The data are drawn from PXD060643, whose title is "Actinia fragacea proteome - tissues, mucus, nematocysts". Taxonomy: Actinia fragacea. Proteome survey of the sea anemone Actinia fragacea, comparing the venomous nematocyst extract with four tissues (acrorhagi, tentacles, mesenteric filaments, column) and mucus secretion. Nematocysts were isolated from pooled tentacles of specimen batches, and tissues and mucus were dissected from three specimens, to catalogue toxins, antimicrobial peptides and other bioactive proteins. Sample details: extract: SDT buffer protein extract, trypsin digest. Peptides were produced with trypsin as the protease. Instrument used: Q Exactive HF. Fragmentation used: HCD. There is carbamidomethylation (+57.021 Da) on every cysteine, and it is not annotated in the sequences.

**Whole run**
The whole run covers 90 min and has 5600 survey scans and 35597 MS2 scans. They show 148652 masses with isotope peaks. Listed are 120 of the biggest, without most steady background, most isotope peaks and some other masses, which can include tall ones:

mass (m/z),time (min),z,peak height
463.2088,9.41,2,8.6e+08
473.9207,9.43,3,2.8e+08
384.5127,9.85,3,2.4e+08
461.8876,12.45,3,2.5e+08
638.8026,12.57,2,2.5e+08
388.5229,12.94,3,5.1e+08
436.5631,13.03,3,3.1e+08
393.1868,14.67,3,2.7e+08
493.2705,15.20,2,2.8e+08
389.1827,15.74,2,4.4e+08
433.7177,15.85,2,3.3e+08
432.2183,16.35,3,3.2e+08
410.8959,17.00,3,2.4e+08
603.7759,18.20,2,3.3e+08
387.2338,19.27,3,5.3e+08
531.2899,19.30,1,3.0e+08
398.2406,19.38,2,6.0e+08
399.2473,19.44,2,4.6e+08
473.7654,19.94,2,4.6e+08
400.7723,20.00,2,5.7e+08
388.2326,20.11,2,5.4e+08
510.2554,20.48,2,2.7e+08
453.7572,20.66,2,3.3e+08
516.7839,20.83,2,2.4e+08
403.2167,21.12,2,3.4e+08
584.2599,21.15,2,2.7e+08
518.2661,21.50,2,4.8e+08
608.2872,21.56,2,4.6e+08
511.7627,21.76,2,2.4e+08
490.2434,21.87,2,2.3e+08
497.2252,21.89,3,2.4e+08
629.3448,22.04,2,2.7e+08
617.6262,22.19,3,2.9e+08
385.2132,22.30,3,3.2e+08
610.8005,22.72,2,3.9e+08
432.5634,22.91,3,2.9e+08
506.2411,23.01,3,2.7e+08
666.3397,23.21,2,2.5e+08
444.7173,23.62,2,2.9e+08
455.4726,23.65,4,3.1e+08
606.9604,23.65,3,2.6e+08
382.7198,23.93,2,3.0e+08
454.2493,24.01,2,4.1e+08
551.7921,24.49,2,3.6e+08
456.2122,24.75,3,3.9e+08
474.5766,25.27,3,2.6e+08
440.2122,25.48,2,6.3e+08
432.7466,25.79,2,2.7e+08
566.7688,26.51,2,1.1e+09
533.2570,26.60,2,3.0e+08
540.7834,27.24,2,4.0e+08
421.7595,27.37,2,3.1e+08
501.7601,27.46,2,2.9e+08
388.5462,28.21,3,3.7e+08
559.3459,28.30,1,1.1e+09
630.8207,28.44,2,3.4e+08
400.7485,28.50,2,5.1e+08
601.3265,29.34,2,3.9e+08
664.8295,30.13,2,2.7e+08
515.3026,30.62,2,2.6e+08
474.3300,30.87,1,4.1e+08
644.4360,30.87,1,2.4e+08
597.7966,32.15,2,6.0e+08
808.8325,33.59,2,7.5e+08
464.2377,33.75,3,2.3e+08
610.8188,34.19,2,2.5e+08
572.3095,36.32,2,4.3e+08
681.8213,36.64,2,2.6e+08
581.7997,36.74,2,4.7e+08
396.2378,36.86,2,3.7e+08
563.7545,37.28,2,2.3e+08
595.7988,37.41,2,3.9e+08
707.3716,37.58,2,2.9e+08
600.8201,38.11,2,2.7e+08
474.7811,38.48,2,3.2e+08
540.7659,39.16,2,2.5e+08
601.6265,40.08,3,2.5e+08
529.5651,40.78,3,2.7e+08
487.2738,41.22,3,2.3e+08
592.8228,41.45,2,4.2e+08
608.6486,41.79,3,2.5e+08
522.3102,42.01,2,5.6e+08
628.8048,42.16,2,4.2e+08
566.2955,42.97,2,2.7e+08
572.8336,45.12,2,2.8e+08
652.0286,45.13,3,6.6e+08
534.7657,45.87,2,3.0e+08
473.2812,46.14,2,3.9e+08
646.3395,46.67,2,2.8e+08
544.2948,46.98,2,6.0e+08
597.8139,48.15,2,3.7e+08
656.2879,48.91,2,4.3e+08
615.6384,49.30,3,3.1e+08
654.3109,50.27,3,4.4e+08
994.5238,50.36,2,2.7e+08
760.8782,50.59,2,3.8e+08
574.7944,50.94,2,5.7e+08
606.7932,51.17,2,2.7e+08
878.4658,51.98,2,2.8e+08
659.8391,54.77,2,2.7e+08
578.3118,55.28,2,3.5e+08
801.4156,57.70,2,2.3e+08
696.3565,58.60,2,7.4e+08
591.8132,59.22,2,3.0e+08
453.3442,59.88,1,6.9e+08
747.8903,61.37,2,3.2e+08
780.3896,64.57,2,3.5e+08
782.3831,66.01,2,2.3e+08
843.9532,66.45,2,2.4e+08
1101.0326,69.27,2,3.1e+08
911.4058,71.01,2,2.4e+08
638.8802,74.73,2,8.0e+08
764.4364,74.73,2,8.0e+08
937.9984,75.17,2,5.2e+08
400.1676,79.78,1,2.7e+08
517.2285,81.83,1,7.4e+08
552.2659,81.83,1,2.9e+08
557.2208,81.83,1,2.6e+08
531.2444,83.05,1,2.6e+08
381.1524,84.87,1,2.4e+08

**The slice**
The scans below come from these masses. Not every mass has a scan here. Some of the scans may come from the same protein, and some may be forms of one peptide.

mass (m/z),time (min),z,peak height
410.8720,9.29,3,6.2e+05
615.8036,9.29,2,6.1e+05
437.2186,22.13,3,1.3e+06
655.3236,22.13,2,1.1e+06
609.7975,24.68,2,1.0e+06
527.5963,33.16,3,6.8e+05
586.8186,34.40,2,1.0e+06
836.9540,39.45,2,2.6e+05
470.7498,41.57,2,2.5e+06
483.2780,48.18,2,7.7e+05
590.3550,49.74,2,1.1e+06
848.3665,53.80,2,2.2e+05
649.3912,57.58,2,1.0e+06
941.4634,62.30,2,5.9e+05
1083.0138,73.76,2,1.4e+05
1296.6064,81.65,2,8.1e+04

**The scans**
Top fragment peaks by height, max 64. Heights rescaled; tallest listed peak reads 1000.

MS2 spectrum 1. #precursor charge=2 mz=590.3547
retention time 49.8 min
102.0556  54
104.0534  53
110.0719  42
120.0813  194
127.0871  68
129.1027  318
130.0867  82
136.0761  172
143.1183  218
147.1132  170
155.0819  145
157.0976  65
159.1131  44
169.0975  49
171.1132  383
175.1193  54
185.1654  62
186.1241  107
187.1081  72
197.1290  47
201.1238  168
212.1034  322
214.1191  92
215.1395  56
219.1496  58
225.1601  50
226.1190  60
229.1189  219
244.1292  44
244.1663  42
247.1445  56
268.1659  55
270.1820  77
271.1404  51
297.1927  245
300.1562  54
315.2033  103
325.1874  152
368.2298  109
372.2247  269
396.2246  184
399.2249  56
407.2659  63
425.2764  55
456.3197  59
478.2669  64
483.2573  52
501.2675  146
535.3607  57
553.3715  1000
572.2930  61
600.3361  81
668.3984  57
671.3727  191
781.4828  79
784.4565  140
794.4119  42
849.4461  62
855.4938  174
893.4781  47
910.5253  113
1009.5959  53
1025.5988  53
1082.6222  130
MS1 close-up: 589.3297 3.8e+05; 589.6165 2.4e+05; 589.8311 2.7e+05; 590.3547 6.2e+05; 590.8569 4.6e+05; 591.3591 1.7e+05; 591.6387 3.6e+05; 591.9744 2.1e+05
Annotation: 147.11 -> y1; 456.32 -> y4; 553.37 -> y5; 668.40 -> y6; 781.48 -> y7; 910.53 -> y8; 1009.60 -> y9; 171.11 -> b2; 270.18 -> b3; 399.22 -> b4; 129.10 -> y1-H2O; 130.09 -> y1-NH3; 143.12 -> a2; 300.16 -> int. AVE; 407.27 -> int. PPLV; 102.06 -> imm. E
Possible peptides:
1. VAVEIDPPLVK - almost certain
Protein: Uncharacterized protein LOC116303762 (LOC116303762, A0A6P8ISL7, Actinia tenebrosa)

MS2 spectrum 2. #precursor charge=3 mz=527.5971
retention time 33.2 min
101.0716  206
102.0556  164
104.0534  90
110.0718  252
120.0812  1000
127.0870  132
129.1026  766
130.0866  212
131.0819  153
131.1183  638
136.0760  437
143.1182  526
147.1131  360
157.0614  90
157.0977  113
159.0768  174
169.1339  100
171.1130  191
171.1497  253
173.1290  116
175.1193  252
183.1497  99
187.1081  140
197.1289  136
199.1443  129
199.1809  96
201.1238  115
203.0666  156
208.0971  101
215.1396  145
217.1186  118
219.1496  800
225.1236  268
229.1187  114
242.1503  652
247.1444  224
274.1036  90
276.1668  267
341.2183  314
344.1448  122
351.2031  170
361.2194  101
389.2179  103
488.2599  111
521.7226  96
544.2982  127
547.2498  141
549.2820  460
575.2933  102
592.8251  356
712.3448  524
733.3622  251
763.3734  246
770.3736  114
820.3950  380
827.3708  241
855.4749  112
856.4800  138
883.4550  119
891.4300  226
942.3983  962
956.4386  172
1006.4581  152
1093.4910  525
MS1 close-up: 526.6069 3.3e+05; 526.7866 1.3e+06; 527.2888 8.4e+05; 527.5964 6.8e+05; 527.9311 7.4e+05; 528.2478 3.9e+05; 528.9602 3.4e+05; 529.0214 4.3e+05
Annotation: 147.11 -> y1; 351.20 -> y3; 488.26 -> y4; 575.29 -> y5; 733.36 -> y7; 820.40 -> y8; 891.43 -> y9; 1006.46 -> y10; 1093.49 -> y11; 547.25 -> y11++; 242.15 -> b2; 389.22 -> b3; 129.10 -> y1-H2O; 130.09 -> y1-NH3; 225.12 -> b2-NH3; 361.22 -> a3; 274.10 -> int. SDA; 101.07 -> imm. Q; 110.07 -> imm. H; 120.08 -> imm. F
Possible peptides:
1. LQFVSDASGTSHGFK - almost certain
Protein: Tolloid-like protein 2 (LOC116307846, A0A6P8J312, Actinia tenebrosa)

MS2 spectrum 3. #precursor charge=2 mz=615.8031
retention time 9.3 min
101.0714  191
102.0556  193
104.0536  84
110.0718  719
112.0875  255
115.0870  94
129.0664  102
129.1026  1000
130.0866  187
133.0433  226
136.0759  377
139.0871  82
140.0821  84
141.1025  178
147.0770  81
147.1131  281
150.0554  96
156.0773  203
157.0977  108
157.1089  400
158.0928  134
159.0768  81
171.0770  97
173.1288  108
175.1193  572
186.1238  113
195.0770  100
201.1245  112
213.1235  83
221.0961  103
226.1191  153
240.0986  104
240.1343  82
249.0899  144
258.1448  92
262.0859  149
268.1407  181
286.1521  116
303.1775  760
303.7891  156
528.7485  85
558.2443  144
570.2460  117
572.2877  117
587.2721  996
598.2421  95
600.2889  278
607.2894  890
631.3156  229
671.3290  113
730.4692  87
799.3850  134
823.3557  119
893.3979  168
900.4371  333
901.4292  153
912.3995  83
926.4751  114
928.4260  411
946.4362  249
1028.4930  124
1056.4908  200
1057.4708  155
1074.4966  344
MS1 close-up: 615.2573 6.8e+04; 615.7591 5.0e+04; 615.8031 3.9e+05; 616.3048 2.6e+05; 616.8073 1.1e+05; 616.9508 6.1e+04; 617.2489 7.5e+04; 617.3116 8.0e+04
Annotation: 175.12 -> y1; 303.18 -> y2; 631.32 -> y5; 946.44 -> y7; 1074.50 -> y8; 600.29 -> b4; 671.33 -> b5; 799.39 -> b6; 928.43 -> b7; 1056.49 -> b8; 528.75 -> b8++; 157.11 -> y1-H2O; 158.09 -> y1-NH3; 286.15 -> y2-NH3; 1057.47 -> y8-NH3; 268.14 -> b2-NH3; 900.44 -> a7; 1028.49 -> a8; 607.29 -> prec-NH3++; 101.07 -> imm. Q; 102.06 -> imm. E; 112.09 -> imm. R-NH3
Possible peptides:
1. RQWEAQEQR - almost certain
Protein: STE20-like serine/threonine-protein kinase isoform X1 (LOC116304580, A0A6P8IVR7, Actinia tenebrosa)

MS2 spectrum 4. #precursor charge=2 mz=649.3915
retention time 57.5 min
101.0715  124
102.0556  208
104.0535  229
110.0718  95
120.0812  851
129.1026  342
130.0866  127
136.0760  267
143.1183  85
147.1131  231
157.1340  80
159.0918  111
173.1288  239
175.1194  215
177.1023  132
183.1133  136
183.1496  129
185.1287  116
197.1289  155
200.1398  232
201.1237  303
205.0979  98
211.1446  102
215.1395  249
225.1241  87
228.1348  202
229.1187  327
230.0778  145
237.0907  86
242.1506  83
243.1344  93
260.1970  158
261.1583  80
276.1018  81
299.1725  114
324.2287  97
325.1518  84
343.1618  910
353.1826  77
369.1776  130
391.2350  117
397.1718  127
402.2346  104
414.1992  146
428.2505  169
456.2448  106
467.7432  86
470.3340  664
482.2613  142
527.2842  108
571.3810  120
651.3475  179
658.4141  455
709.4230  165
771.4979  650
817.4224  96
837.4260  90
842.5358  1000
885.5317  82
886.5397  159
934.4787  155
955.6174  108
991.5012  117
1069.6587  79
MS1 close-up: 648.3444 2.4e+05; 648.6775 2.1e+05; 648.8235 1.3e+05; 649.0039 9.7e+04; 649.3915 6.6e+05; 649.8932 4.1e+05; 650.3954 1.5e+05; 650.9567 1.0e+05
Annotation: 147.11 -> y1; 260.20 -> y2; 470.33 -> y4; 571.38 -> y5; 658.41 -> y6; 771.50 -> y7; 842.54 -> y8; 955.62 -> y9; 1069.66 -> y10; 229.12 -> b2; 343.16 -> b3; 456.24 -> b4; 527.28 -> b5; 129.10 -> y1-H2O; 130.09 -> y1-NH3; 325.15 -> b3-H2O; 201.12 -> a2; 428.25 -> a4; 157.13 -> int. LA-CO; 183.15 -> int. PI-CO; 185.13 -> int. LA; 200.14 -> int. NL-CO; 211.14 -> int. PI; 228.13 -> int. NL; 230.08 -> int. DN; 299.17 -> int. NLA; 324.23 -> int. PIL; 414.20 -> int. DNLA
Possible peptides:
1. LDNLAISTPILK - almost certain
Protein: Uncharacterized protein LOC116303762 (LOC116303762, A0A6P8ISL7, Actinia tenebrosa)

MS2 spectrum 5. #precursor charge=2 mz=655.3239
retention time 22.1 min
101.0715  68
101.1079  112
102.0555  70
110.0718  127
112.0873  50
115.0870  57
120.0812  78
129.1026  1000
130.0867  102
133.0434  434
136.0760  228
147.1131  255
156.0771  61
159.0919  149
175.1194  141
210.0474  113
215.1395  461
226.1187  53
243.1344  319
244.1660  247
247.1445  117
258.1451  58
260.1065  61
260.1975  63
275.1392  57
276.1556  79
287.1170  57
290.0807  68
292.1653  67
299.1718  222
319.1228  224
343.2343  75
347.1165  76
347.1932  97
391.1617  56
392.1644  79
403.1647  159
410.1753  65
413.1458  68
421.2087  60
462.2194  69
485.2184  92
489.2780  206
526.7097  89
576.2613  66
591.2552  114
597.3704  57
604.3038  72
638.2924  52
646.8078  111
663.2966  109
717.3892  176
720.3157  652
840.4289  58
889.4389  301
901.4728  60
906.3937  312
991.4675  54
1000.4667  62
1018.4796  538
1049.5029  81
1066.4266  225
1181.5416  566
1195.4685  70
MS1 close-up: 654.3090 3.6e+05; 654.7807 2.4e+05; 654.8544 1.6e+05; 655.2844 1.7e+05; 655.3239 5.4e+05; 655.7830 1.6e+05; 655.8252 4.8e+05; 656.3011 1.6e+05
Annotation: 175.12 -> y1; 489.28 -> y4; 604.30 -> y5; 717.39 -> y6; 889.44 -> y8; 1018.48 -> y9; 1181.54 -> y10; 292.17 -> b2; 421.21 -> b3; 1000.47 -> y9-H2O; 275.14 -> b2-NH3; 101.11 -> a1; 646.81 -> prec-NH3++; 102.06 -> imm. E; 112.09 -> imm. R-NH3; 136.08 -> imm. Y
Possible peptides:
1. KYEGDLDNLSR - almost certain
Protein: STE20-like serine/threonine-protein kinase isoform X1 (LOC116304580, A0A6P8IVR7, Actinia tenebrosa)
Probable second peptide in the scan: IECWGSNDAEK, 2+, precursor 654.78. Ions: 147.11 -> y1; 243.13 -> b2; 276.16 -> y2; 347.19 -> y3; 403.16 -> b3; 462.22 -> y4; 576.26 -> y5; 663.30 -> y6; 720.32 -> y7; 906.39 -> y8; 1066.43 -> y9; 1195.47 -> y10

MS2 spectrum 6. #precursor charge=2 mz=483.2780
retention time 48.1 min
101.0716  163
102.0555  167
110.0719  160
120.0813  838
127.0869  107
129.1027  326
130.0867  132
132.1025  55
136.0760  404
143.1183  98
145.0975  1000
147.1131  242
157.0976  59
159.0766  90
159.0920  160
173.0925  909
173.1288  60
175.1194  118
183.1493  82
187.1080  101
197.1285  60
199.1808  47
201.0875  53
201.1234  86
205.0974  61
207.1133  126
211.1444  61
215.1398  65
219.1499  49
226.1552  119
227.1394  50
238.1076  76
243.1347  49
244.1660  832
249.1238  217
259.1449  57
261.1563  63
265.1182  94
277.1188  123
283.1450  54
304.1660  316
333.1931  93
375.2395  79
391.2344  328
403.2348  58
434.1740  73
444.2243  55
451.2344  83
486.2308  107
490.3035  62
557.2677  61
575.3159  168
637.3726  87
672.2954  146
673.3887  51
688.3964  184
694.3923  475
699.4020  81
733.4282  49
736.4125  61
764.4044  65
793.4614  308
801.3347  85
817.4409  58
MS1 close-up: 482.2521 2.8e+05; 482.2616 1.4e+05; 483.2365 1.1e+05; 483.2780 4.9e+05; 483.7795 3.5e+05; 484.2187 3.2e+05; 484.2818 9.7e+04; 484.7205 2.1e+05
Annotation: 147.11 -> y1; 244.17 -> y2; 391.23 -> y3; 490.30 -> y4; 637.37 -> y5; 694.39 -> y6; 793.46 -> y7; 173.09 -> b2; 575.32 -> b6; 129.10 -> y1-H2O; 130.09 -> y1-NH3; 226.16 -> y2-H2O; 227.14 -> y2-NH3; 145.10 -> a2; 157.10 -> int. VG; 205.10 -> int. GF; 304.17 -> int. VGF; 403.23 -> int. VGFV; 451.23 -> int. GFVF; 120.08 -> imm. F
Possible peptides:
1. TAVGFVFPK - almost certain
Protein: Uncharacterized protein LOC116303762 (LOC116303762, A0A6P8ISL7, Actinia tenebrosa)

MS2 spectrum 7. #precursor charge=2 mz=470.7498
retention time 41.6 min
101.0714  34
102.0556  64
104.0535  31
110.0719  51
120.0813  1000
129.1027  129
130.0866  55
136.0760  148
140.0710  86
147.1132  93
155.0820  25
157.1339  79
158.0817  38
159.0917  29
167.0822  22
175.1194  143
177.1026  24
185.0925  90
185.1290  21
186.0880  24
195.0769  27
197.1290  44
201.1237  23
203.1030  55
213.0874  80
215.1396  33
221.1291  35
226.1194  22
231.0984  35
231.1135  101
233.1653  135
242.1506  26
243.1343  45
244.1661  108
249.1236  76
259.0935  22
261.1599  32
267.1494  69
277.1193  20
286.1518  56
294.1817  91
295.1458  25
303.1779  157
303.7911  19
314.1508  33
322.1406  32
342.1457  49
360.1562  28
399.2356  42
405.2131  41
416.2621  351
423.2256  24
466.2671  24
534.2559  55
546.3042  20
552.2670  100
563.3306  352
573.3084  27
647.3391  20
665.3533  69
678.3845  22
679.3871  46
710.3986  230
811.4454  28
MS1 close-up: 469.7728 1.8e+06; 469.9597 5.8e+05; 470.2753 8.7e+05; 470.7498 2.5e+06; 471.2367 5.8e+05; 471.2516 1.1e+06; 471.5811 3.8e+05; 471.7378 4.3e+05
Annotation: 175.12 -> y1; 303.18 -> y2; 416.26 -> y3; 563.33 -> y4; 710.40 -> y5; 811.45 -> y6; 231.10 -> b2; 286.15 -> y2-NH3; 399.24 -> y3-NH3; 546.30 -> y4-NH3; 213.09 -> b2-H2O; 360.16 -> b3-H2O; 102.06 -> a1; 203.10 -> a2; 221.13 -> int. TF-CO; 231.11 -> int. TF-H2O; 233.17 -> int. FL-CO; 242.15 -> int. LQ; 249.12 -> int. TF; 261.16 -> int. FL; 267.15 -> int. FF-CO; 295.15 -> int. FF; 101.07 -> imm. Q; 120.08 -> imm. F
Possible peptides:
1. ETFFLQR - almost certain
Protein: STE20-like serine/threonine-protein kinase isoform X1 (LOC116304580, A0A6P8IVR7, Actinia tenebrosa)

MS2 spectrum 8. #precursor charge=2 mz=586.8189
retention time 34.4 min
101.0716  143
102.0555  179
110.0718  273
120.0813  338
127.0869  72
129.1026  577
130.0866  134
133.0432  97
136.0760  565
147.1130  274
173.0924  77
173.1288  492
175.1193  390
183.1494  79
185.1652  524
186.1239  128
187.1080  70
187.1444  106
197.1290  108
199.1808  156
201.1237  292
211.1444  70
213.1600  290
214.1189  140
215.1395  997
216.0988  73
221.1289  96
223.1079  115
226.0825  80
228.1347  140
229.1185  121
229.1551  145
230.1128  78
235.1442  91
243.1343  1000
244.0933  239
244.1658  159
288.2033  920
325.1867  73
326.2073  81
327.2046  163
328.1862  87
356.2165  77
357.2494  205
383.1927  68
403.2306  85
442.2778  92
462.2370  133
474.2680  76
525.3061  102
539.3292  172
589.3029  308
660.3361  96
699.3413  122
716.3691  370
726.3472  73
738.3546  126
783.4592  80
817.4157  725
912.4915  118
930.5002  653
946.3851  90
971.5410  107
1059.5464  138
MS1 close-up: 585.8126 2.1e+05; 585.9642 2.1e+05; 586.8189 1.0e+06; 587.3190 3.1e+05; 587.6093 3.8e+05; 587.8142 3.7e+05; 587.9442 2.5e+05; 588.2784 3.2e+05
Annotation: 175.12 -> y1; 288.20 -> y2; 403.23 -> y3; 474.27 -> y4; 716.37 -> y6; 817.42 -> y7; 930.50 -> y8; 1059.55 -> y9; 243.13 -> b2; 356.22 -> b3; 699.34 -> y6-NH3; 912.49 -> y8-H2O; 215.14 -> a2; 101.07 -> imm. Q; 102.06 -> imm. E
Possible peptides:
1. LELTQNADLR - almost certain
Protein: STE20-like serine/threonine-protein kinase isoform X1 (LOC116304580, A0A6P8IVR7, Actinia tenebrosa)

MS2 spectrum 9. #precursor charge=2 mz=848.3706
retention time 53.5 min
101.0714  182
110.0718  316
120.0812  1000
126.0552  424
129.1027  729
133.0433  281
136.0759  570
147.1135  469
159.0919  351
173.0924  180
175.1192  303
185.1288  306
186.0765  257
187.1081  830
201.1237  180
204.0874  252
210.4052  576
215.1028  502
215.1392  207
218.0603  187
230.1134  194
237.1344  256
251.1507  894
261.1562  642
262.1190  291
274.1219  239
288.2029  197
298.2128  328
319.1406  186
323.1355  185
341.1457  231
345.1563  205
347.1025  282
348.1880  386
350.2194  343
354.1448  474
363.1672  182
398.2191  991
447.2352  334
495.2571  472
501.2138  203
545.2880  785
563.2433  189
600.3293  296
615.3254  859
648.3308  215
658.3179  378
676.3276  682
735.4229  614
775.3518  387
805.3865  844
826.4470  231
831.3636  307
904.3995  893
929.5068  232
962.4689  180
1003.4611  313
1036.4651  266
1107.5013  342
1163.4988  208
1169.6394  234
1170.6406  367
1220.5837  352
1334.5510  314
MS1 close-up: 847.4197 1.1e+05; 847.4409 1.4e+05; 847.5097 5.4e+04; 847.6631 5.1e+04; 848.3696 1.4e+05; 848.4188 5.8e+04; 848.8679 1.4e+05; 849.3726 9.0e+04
Annotation: 147.11 -> y1; 261.16 -> y2; 447.24 -> y3; 615.33 -> y5; 775.35 -> y6; 904.40 -> y7; 1003.46 -> y8; 1163.50 -> y9; 1334.55 -> y11; 215.10 -> b2; 129.10 -> y1-H2O; 187.11 -> a2; 319.14 -> int. FGN; 120.08 -> imm. F; 133.04 -> imm. C(cam); 159.09 -> imm. W
Possible peptides:
1. DVFGNCVECPAWNK - almost certain
Protein: Uncharacterized protein LOC116303762 (LOC116303762, A0A6P8ISL7, Actinia tenebrosa)

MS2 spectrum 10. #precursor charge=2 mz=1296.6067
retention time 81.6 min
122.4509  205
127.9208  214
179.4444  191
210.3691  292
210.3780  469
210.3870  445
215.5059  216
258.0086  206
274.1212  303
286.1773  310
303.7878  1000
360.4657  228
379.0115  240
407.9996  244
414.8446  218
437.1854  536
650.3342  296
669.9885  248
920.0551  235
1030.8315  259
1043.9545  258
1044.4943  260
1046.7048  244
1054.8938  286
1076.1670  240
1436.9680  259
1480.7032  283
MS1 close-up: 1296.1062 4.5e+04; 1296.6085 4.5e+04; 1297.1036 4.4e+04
Annotation: none
Possible peptides: unassigned

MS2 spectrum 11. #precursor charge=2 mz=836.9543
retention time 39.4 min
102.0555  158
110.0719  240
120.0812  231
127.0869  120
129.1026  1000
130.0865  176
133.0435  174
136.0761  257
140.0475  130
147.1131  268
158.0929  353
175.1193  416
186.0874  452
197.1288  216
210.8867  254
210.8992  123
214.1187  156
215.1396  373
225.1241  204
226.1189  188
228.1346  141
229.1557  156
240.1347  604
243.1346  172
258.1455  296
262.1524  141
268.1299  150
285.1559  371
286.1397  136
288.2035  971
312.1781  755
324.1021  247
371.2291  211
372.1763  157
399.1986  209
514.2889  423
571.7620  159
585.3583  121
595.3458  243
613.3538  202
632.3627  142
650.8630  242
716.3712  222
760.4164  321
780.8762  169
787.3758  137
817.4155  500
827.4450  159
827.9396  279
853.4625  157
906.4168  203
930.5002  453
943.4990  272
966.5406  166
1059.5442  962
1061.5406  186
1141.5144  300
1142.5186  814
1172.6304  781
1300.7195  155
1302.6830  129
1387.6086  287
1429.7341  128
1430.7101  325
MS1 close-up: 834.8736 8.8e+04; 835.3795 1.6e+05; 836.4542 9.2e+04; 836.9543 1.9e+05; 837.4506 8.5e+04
Annotation: 175.12 -> y1; 288.20 -> y2; 716.37 -> y6; 817.42 -> y7; 930.50 -> y8; 1059.54 -> y9; 1172.63 -> y10; 1300.72 -> y11; 650.86 -> y11++; 243.13 -> b2; 372.18 -> b3; 613.35 -> b5; 158.09 -> y1-NH3; 225.12 -> b2-H2O; 595.35 -> b5-H2O; 102.06 -> a1; 215.14 -> a2; 585.36 -> a5; 827.45 -> prec-H2O++; 827.94 -> prec-NH3++; 371.23 -> int. IEK
Possible peptides:
1. EIEKLELTQNADLR as its M+1 isotope - almost certain
Protein: STE20-like serine/threonine-protein kinase isoform X1 (LOC116304580, A0A6P8IVR7, Actinia tenebrosa)

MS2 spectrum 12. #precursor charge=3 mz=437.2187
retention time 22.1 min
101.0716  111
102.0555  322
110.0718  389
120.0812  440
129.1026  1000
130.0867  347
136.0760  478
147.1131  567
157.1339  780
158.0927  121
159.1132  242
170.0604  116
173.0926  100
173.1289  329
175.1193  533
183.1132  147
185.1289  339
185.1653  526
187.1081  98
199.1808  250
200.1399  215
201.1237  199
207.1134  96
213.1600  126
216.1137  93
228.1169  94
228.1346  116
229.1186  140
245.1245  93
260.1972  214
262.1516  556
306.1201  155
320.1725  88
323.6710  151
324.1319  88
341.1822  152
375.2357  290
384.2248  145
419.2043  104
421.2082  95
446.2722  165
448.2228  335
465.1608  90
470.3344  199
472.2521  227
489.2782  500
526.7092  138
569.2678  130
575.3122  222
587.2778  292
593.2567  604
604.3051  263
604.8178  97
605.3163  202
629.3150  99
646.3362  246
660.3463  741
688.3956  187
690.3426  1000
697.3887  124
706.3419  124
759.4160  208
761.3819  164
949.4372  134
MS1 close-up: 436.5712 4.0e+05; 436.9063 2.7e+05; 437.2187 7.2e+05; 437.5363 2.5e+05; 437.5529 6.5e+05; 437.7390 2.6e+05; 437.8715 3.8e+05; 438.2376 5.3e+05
The same neutral mass as scan 5, in a different charge state and at about the same time. The peaks in common include that scan's b3, y1, y4 and y5.
Annotation: 175.12 -> y1; 262.15 -> y2; 375.24 -> y3; 489.28 -> y4; 604.31 -> y5; 421.21 -> b3; 593.26 -> b5; 706.34 -> b6; 158.09 -> y1-NH3; 245.12 -> y2-NH3; 472.25 -> y4-NH3; 587.28 -> y5-NH3; 465.16 -> int. YEGD; 102.06 -> imm. E; 136.08 -> imm. Y
Possible peptides:
1. KYEGDLDNLSR - almost certain
Protein: STE20-like serine/threonine-protein kinase isoform X1 (LOC116304580, A0A6P8IVR7, Actinia tenebrosa)

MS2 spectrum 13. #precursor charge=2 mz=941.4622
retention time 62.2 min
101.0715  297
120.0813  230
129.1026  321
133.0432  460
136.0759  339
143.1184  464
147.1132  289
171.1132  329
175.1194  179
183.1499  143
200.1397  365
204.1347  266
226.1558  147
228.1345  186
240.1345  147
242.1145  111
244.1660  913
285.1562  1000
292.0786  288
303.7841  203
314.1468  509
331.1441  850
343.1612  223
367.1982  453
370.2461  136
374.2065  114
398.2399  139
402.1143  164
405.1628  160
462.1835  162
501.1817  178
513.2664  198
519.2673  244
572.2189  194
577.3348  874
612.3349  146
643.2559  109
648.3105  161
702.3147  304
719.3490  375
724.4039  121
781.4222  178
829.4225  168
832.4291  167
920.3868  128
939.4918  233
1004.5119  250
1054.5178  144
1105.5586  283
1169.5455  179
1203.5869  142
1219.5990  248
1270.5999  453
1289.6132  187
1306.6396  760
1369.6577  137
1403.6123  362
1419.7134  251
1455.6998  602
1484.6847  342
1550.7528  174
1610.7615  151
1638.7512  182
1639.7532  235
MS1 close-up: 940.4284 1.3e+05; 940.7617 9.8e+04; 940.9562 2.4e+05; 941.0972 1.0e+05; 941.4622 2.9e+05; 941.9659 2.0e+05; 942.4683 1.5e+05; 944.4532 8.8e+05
Annotation: 147.11 -> y1; 204.13 -> y2; 367.20 -> y3; 577.33 -> y5; 724.40 -> y6; 781.42 -> y7; 939.49 -> y9; 1054.52 -> y10; 1169.55 -> y11; 1270.60 -> y12; 1369.66 -> y13; 1484.68 -> y14; 171.11 -> b2; 285.16 -> b3; 398.24 -> b4; 513.27 -> b5; 612.33 -> b6; 129.10 -> y1-H2O; 143.12 -> a2; 370.25 -> a4; 343.16 -> int. NID; 374.21 -> int. PIY; 120.08 -> imm. F; 136.08 -> imm. Y
Possible peptides:
1. AVNIDVTDDGTGFPIYGK - highly likely
Protein: Uncharacterized protein LOC116303762 (LOC116303762, A0A6P8ISL7, Actinia tenebrosa)

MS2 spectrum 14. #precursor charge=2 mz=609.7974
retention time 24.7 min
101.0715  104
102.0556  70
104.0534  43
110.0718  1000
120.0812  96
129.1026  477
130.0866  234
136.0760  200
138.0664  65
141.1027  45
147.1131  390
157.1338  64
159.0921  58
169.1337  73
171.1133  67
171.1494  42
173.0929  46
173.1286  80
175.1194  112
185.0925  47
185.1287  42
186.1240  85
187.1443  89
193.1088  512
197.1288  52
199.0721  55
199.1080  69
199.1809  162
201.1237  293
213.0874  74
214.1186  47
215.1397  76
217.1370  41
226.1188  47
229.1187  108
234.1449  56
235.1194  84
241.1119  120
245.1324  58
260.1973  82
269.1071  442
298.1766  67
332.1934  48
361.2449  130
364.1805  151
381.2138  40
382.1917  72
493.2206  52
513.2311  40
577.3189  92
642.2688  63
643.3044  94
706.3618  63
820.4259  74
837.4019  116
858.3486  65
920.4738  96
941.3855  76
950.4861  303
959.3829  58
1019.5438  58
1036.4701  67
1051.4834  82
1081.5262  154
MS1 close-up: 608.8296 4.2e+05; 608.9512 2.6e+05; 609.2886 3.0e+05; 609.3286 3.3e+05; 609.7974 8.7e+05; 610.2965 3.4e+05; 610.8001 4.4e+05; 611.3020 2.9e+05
Annotation: 147.11 -> y1; 260.20 -> y2; 361.24 -> y3; 577.32 -> y5; 706.36 -> y6; 837.40 -> y7; 950.49 -> y8; 1081.53 -> y9; 269.11 -> b2; 382.19 -> b3; 513.23 -> b4; 642.27 -> b5; 858.35 -> b7; 129.10 -> y1-H2O; 130.09 -> y1-NH3; 364.18 -> b3-H2O; 941.39 -> b8-H2O; 241.11 -> a2; 187.14 -> int. TL-CO; 197.13 -> int. TL-H2O; 215.14 -> int. TL; 217.14 -> int. ML-CO; 245.13 -> int. ML; 102.06 -> imm. E; 104.05 -> imm. M; 110.07 -> imm. H
Possible peptides:
1. HMLMESETLK - almost certain
Protein: STE20-like serine/threonine-protein kinase isoform X1 (LOC116304580, A0A6P8IVR7, Actinia tenebrosa)

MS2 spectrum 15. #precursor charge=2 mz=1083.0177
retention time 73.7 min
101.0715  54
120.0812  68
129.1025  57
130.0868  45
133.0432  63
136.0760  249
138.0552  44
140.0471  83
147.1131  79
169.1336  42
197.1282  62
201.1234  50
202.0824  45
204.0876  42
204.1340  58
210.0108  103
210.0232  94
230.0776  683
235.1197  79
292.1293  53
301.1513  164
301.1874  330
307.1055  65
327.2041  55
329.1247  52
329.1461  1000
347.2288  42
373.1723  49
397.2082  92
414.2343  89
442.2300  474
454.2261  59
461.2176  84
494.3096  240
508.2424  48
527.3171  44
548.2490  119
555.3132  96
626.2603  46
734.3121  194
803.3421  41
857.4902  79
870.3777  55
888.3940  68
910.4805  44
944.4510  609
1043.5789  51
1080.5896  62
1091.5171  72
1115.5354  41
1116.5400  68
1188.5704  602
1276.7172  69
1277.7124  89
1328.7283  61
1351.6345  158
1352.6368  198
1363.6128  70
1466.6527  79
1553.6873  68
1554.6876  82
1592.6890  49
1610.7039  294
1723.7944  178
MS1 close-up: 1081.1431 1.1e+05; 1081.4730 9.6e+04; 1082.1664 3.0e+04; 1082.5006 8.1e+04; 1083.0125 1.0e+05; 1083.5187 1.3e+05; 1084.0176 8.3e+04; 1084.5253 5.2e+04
Annotation: none
Possible peptides: no reliable match

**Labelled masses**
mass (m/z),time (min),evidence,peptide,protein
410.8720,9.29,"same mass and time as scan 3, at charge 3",RQWEAQEQR,STE20-like serine/threonine-protein kinase isoform X1 (A0A6P8IVR7)
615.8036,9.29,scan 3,RQWEAQEQR,STE20-like serine/threonine-protein kinase isoform X1 (A0A6P8IVR7)
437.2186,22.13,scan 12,KYEGDLDNLSR,STE20-like serine/threonine-protein kinase isoform X1 (A0A6P8IVR7)
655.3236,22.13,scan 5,KYEGDLDNLSR,STE20-like serine/threonine-protein kinase isoform X1 (A0A6P8IVR7)
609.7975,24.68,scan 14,HMLMESETLK,STE20-like serine/threonine-protein kinase isoform X1 (A0A6P8IVR7)
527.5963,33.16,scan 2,LQFVSDASGTSHGFK,Tolloid-like protein 2 (A0A6P8J312)
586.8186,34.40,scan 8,LELTQNADLR,STE20-like serine/threonine-protein kinase isoform X1 (A0A6P8IVR7)
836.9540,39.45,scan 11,EIEKLELTQNADLR as its M+1 isotope,STE20-like serine/threonine-protein kinase isoform X1 (A0A6P8IVR7)
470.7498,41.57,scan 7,ETFFLQR,STE20-like serine/threonine-protein kinase isoform X1 (A0A6P8IVR7)
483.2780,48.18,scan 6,TAVGFVFPK,Uncharacterized protein LOC116303762 (A0A6P8ISL7)
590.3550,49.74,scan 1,VAVEIDPPLVK,Uncharacterized protein LOC116303762 (A0A6P8ISL7)
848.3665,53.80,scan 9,DVFGNCVECPAWNK,Uncharacterized protein LOC116303762 (A0A6P8ISL7)
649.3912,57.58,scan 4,LDNLAISTPILK,Uncharacterized protein LOC116303762 (A0A6P8ISL7)
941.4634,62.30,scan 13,AVNIDVTDDGTGFPIYGK,Uncharacterized protein LOC116303762 (A0A6P8ISL7)
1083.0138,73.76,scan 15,unknown,-
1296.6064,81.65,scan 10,unknown,-

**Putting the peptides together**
- Scans 1, 4, 6, 9 and 13: 5 peptides of Uncharacterized protein LOC116303762 (LOC116303762, A0A6P8ISL7, Actinia tenebrosa). These scans cover residues 329-339, 546-554, 730-741, 916-933 and 1065-1078 of its 1525 residues.
- Scans 3, 5, 7, 8, 11, 12 and 14: 6 peptides of STE20-like serine/threonine-protein kinase isoform X1 (LOC116304580, A0A6P8IVR7, Actinia tenebrosa). These scans cover residues 774-782, 793-803, 808-821, 949-955 and 1073-1082 of its 1179 residues.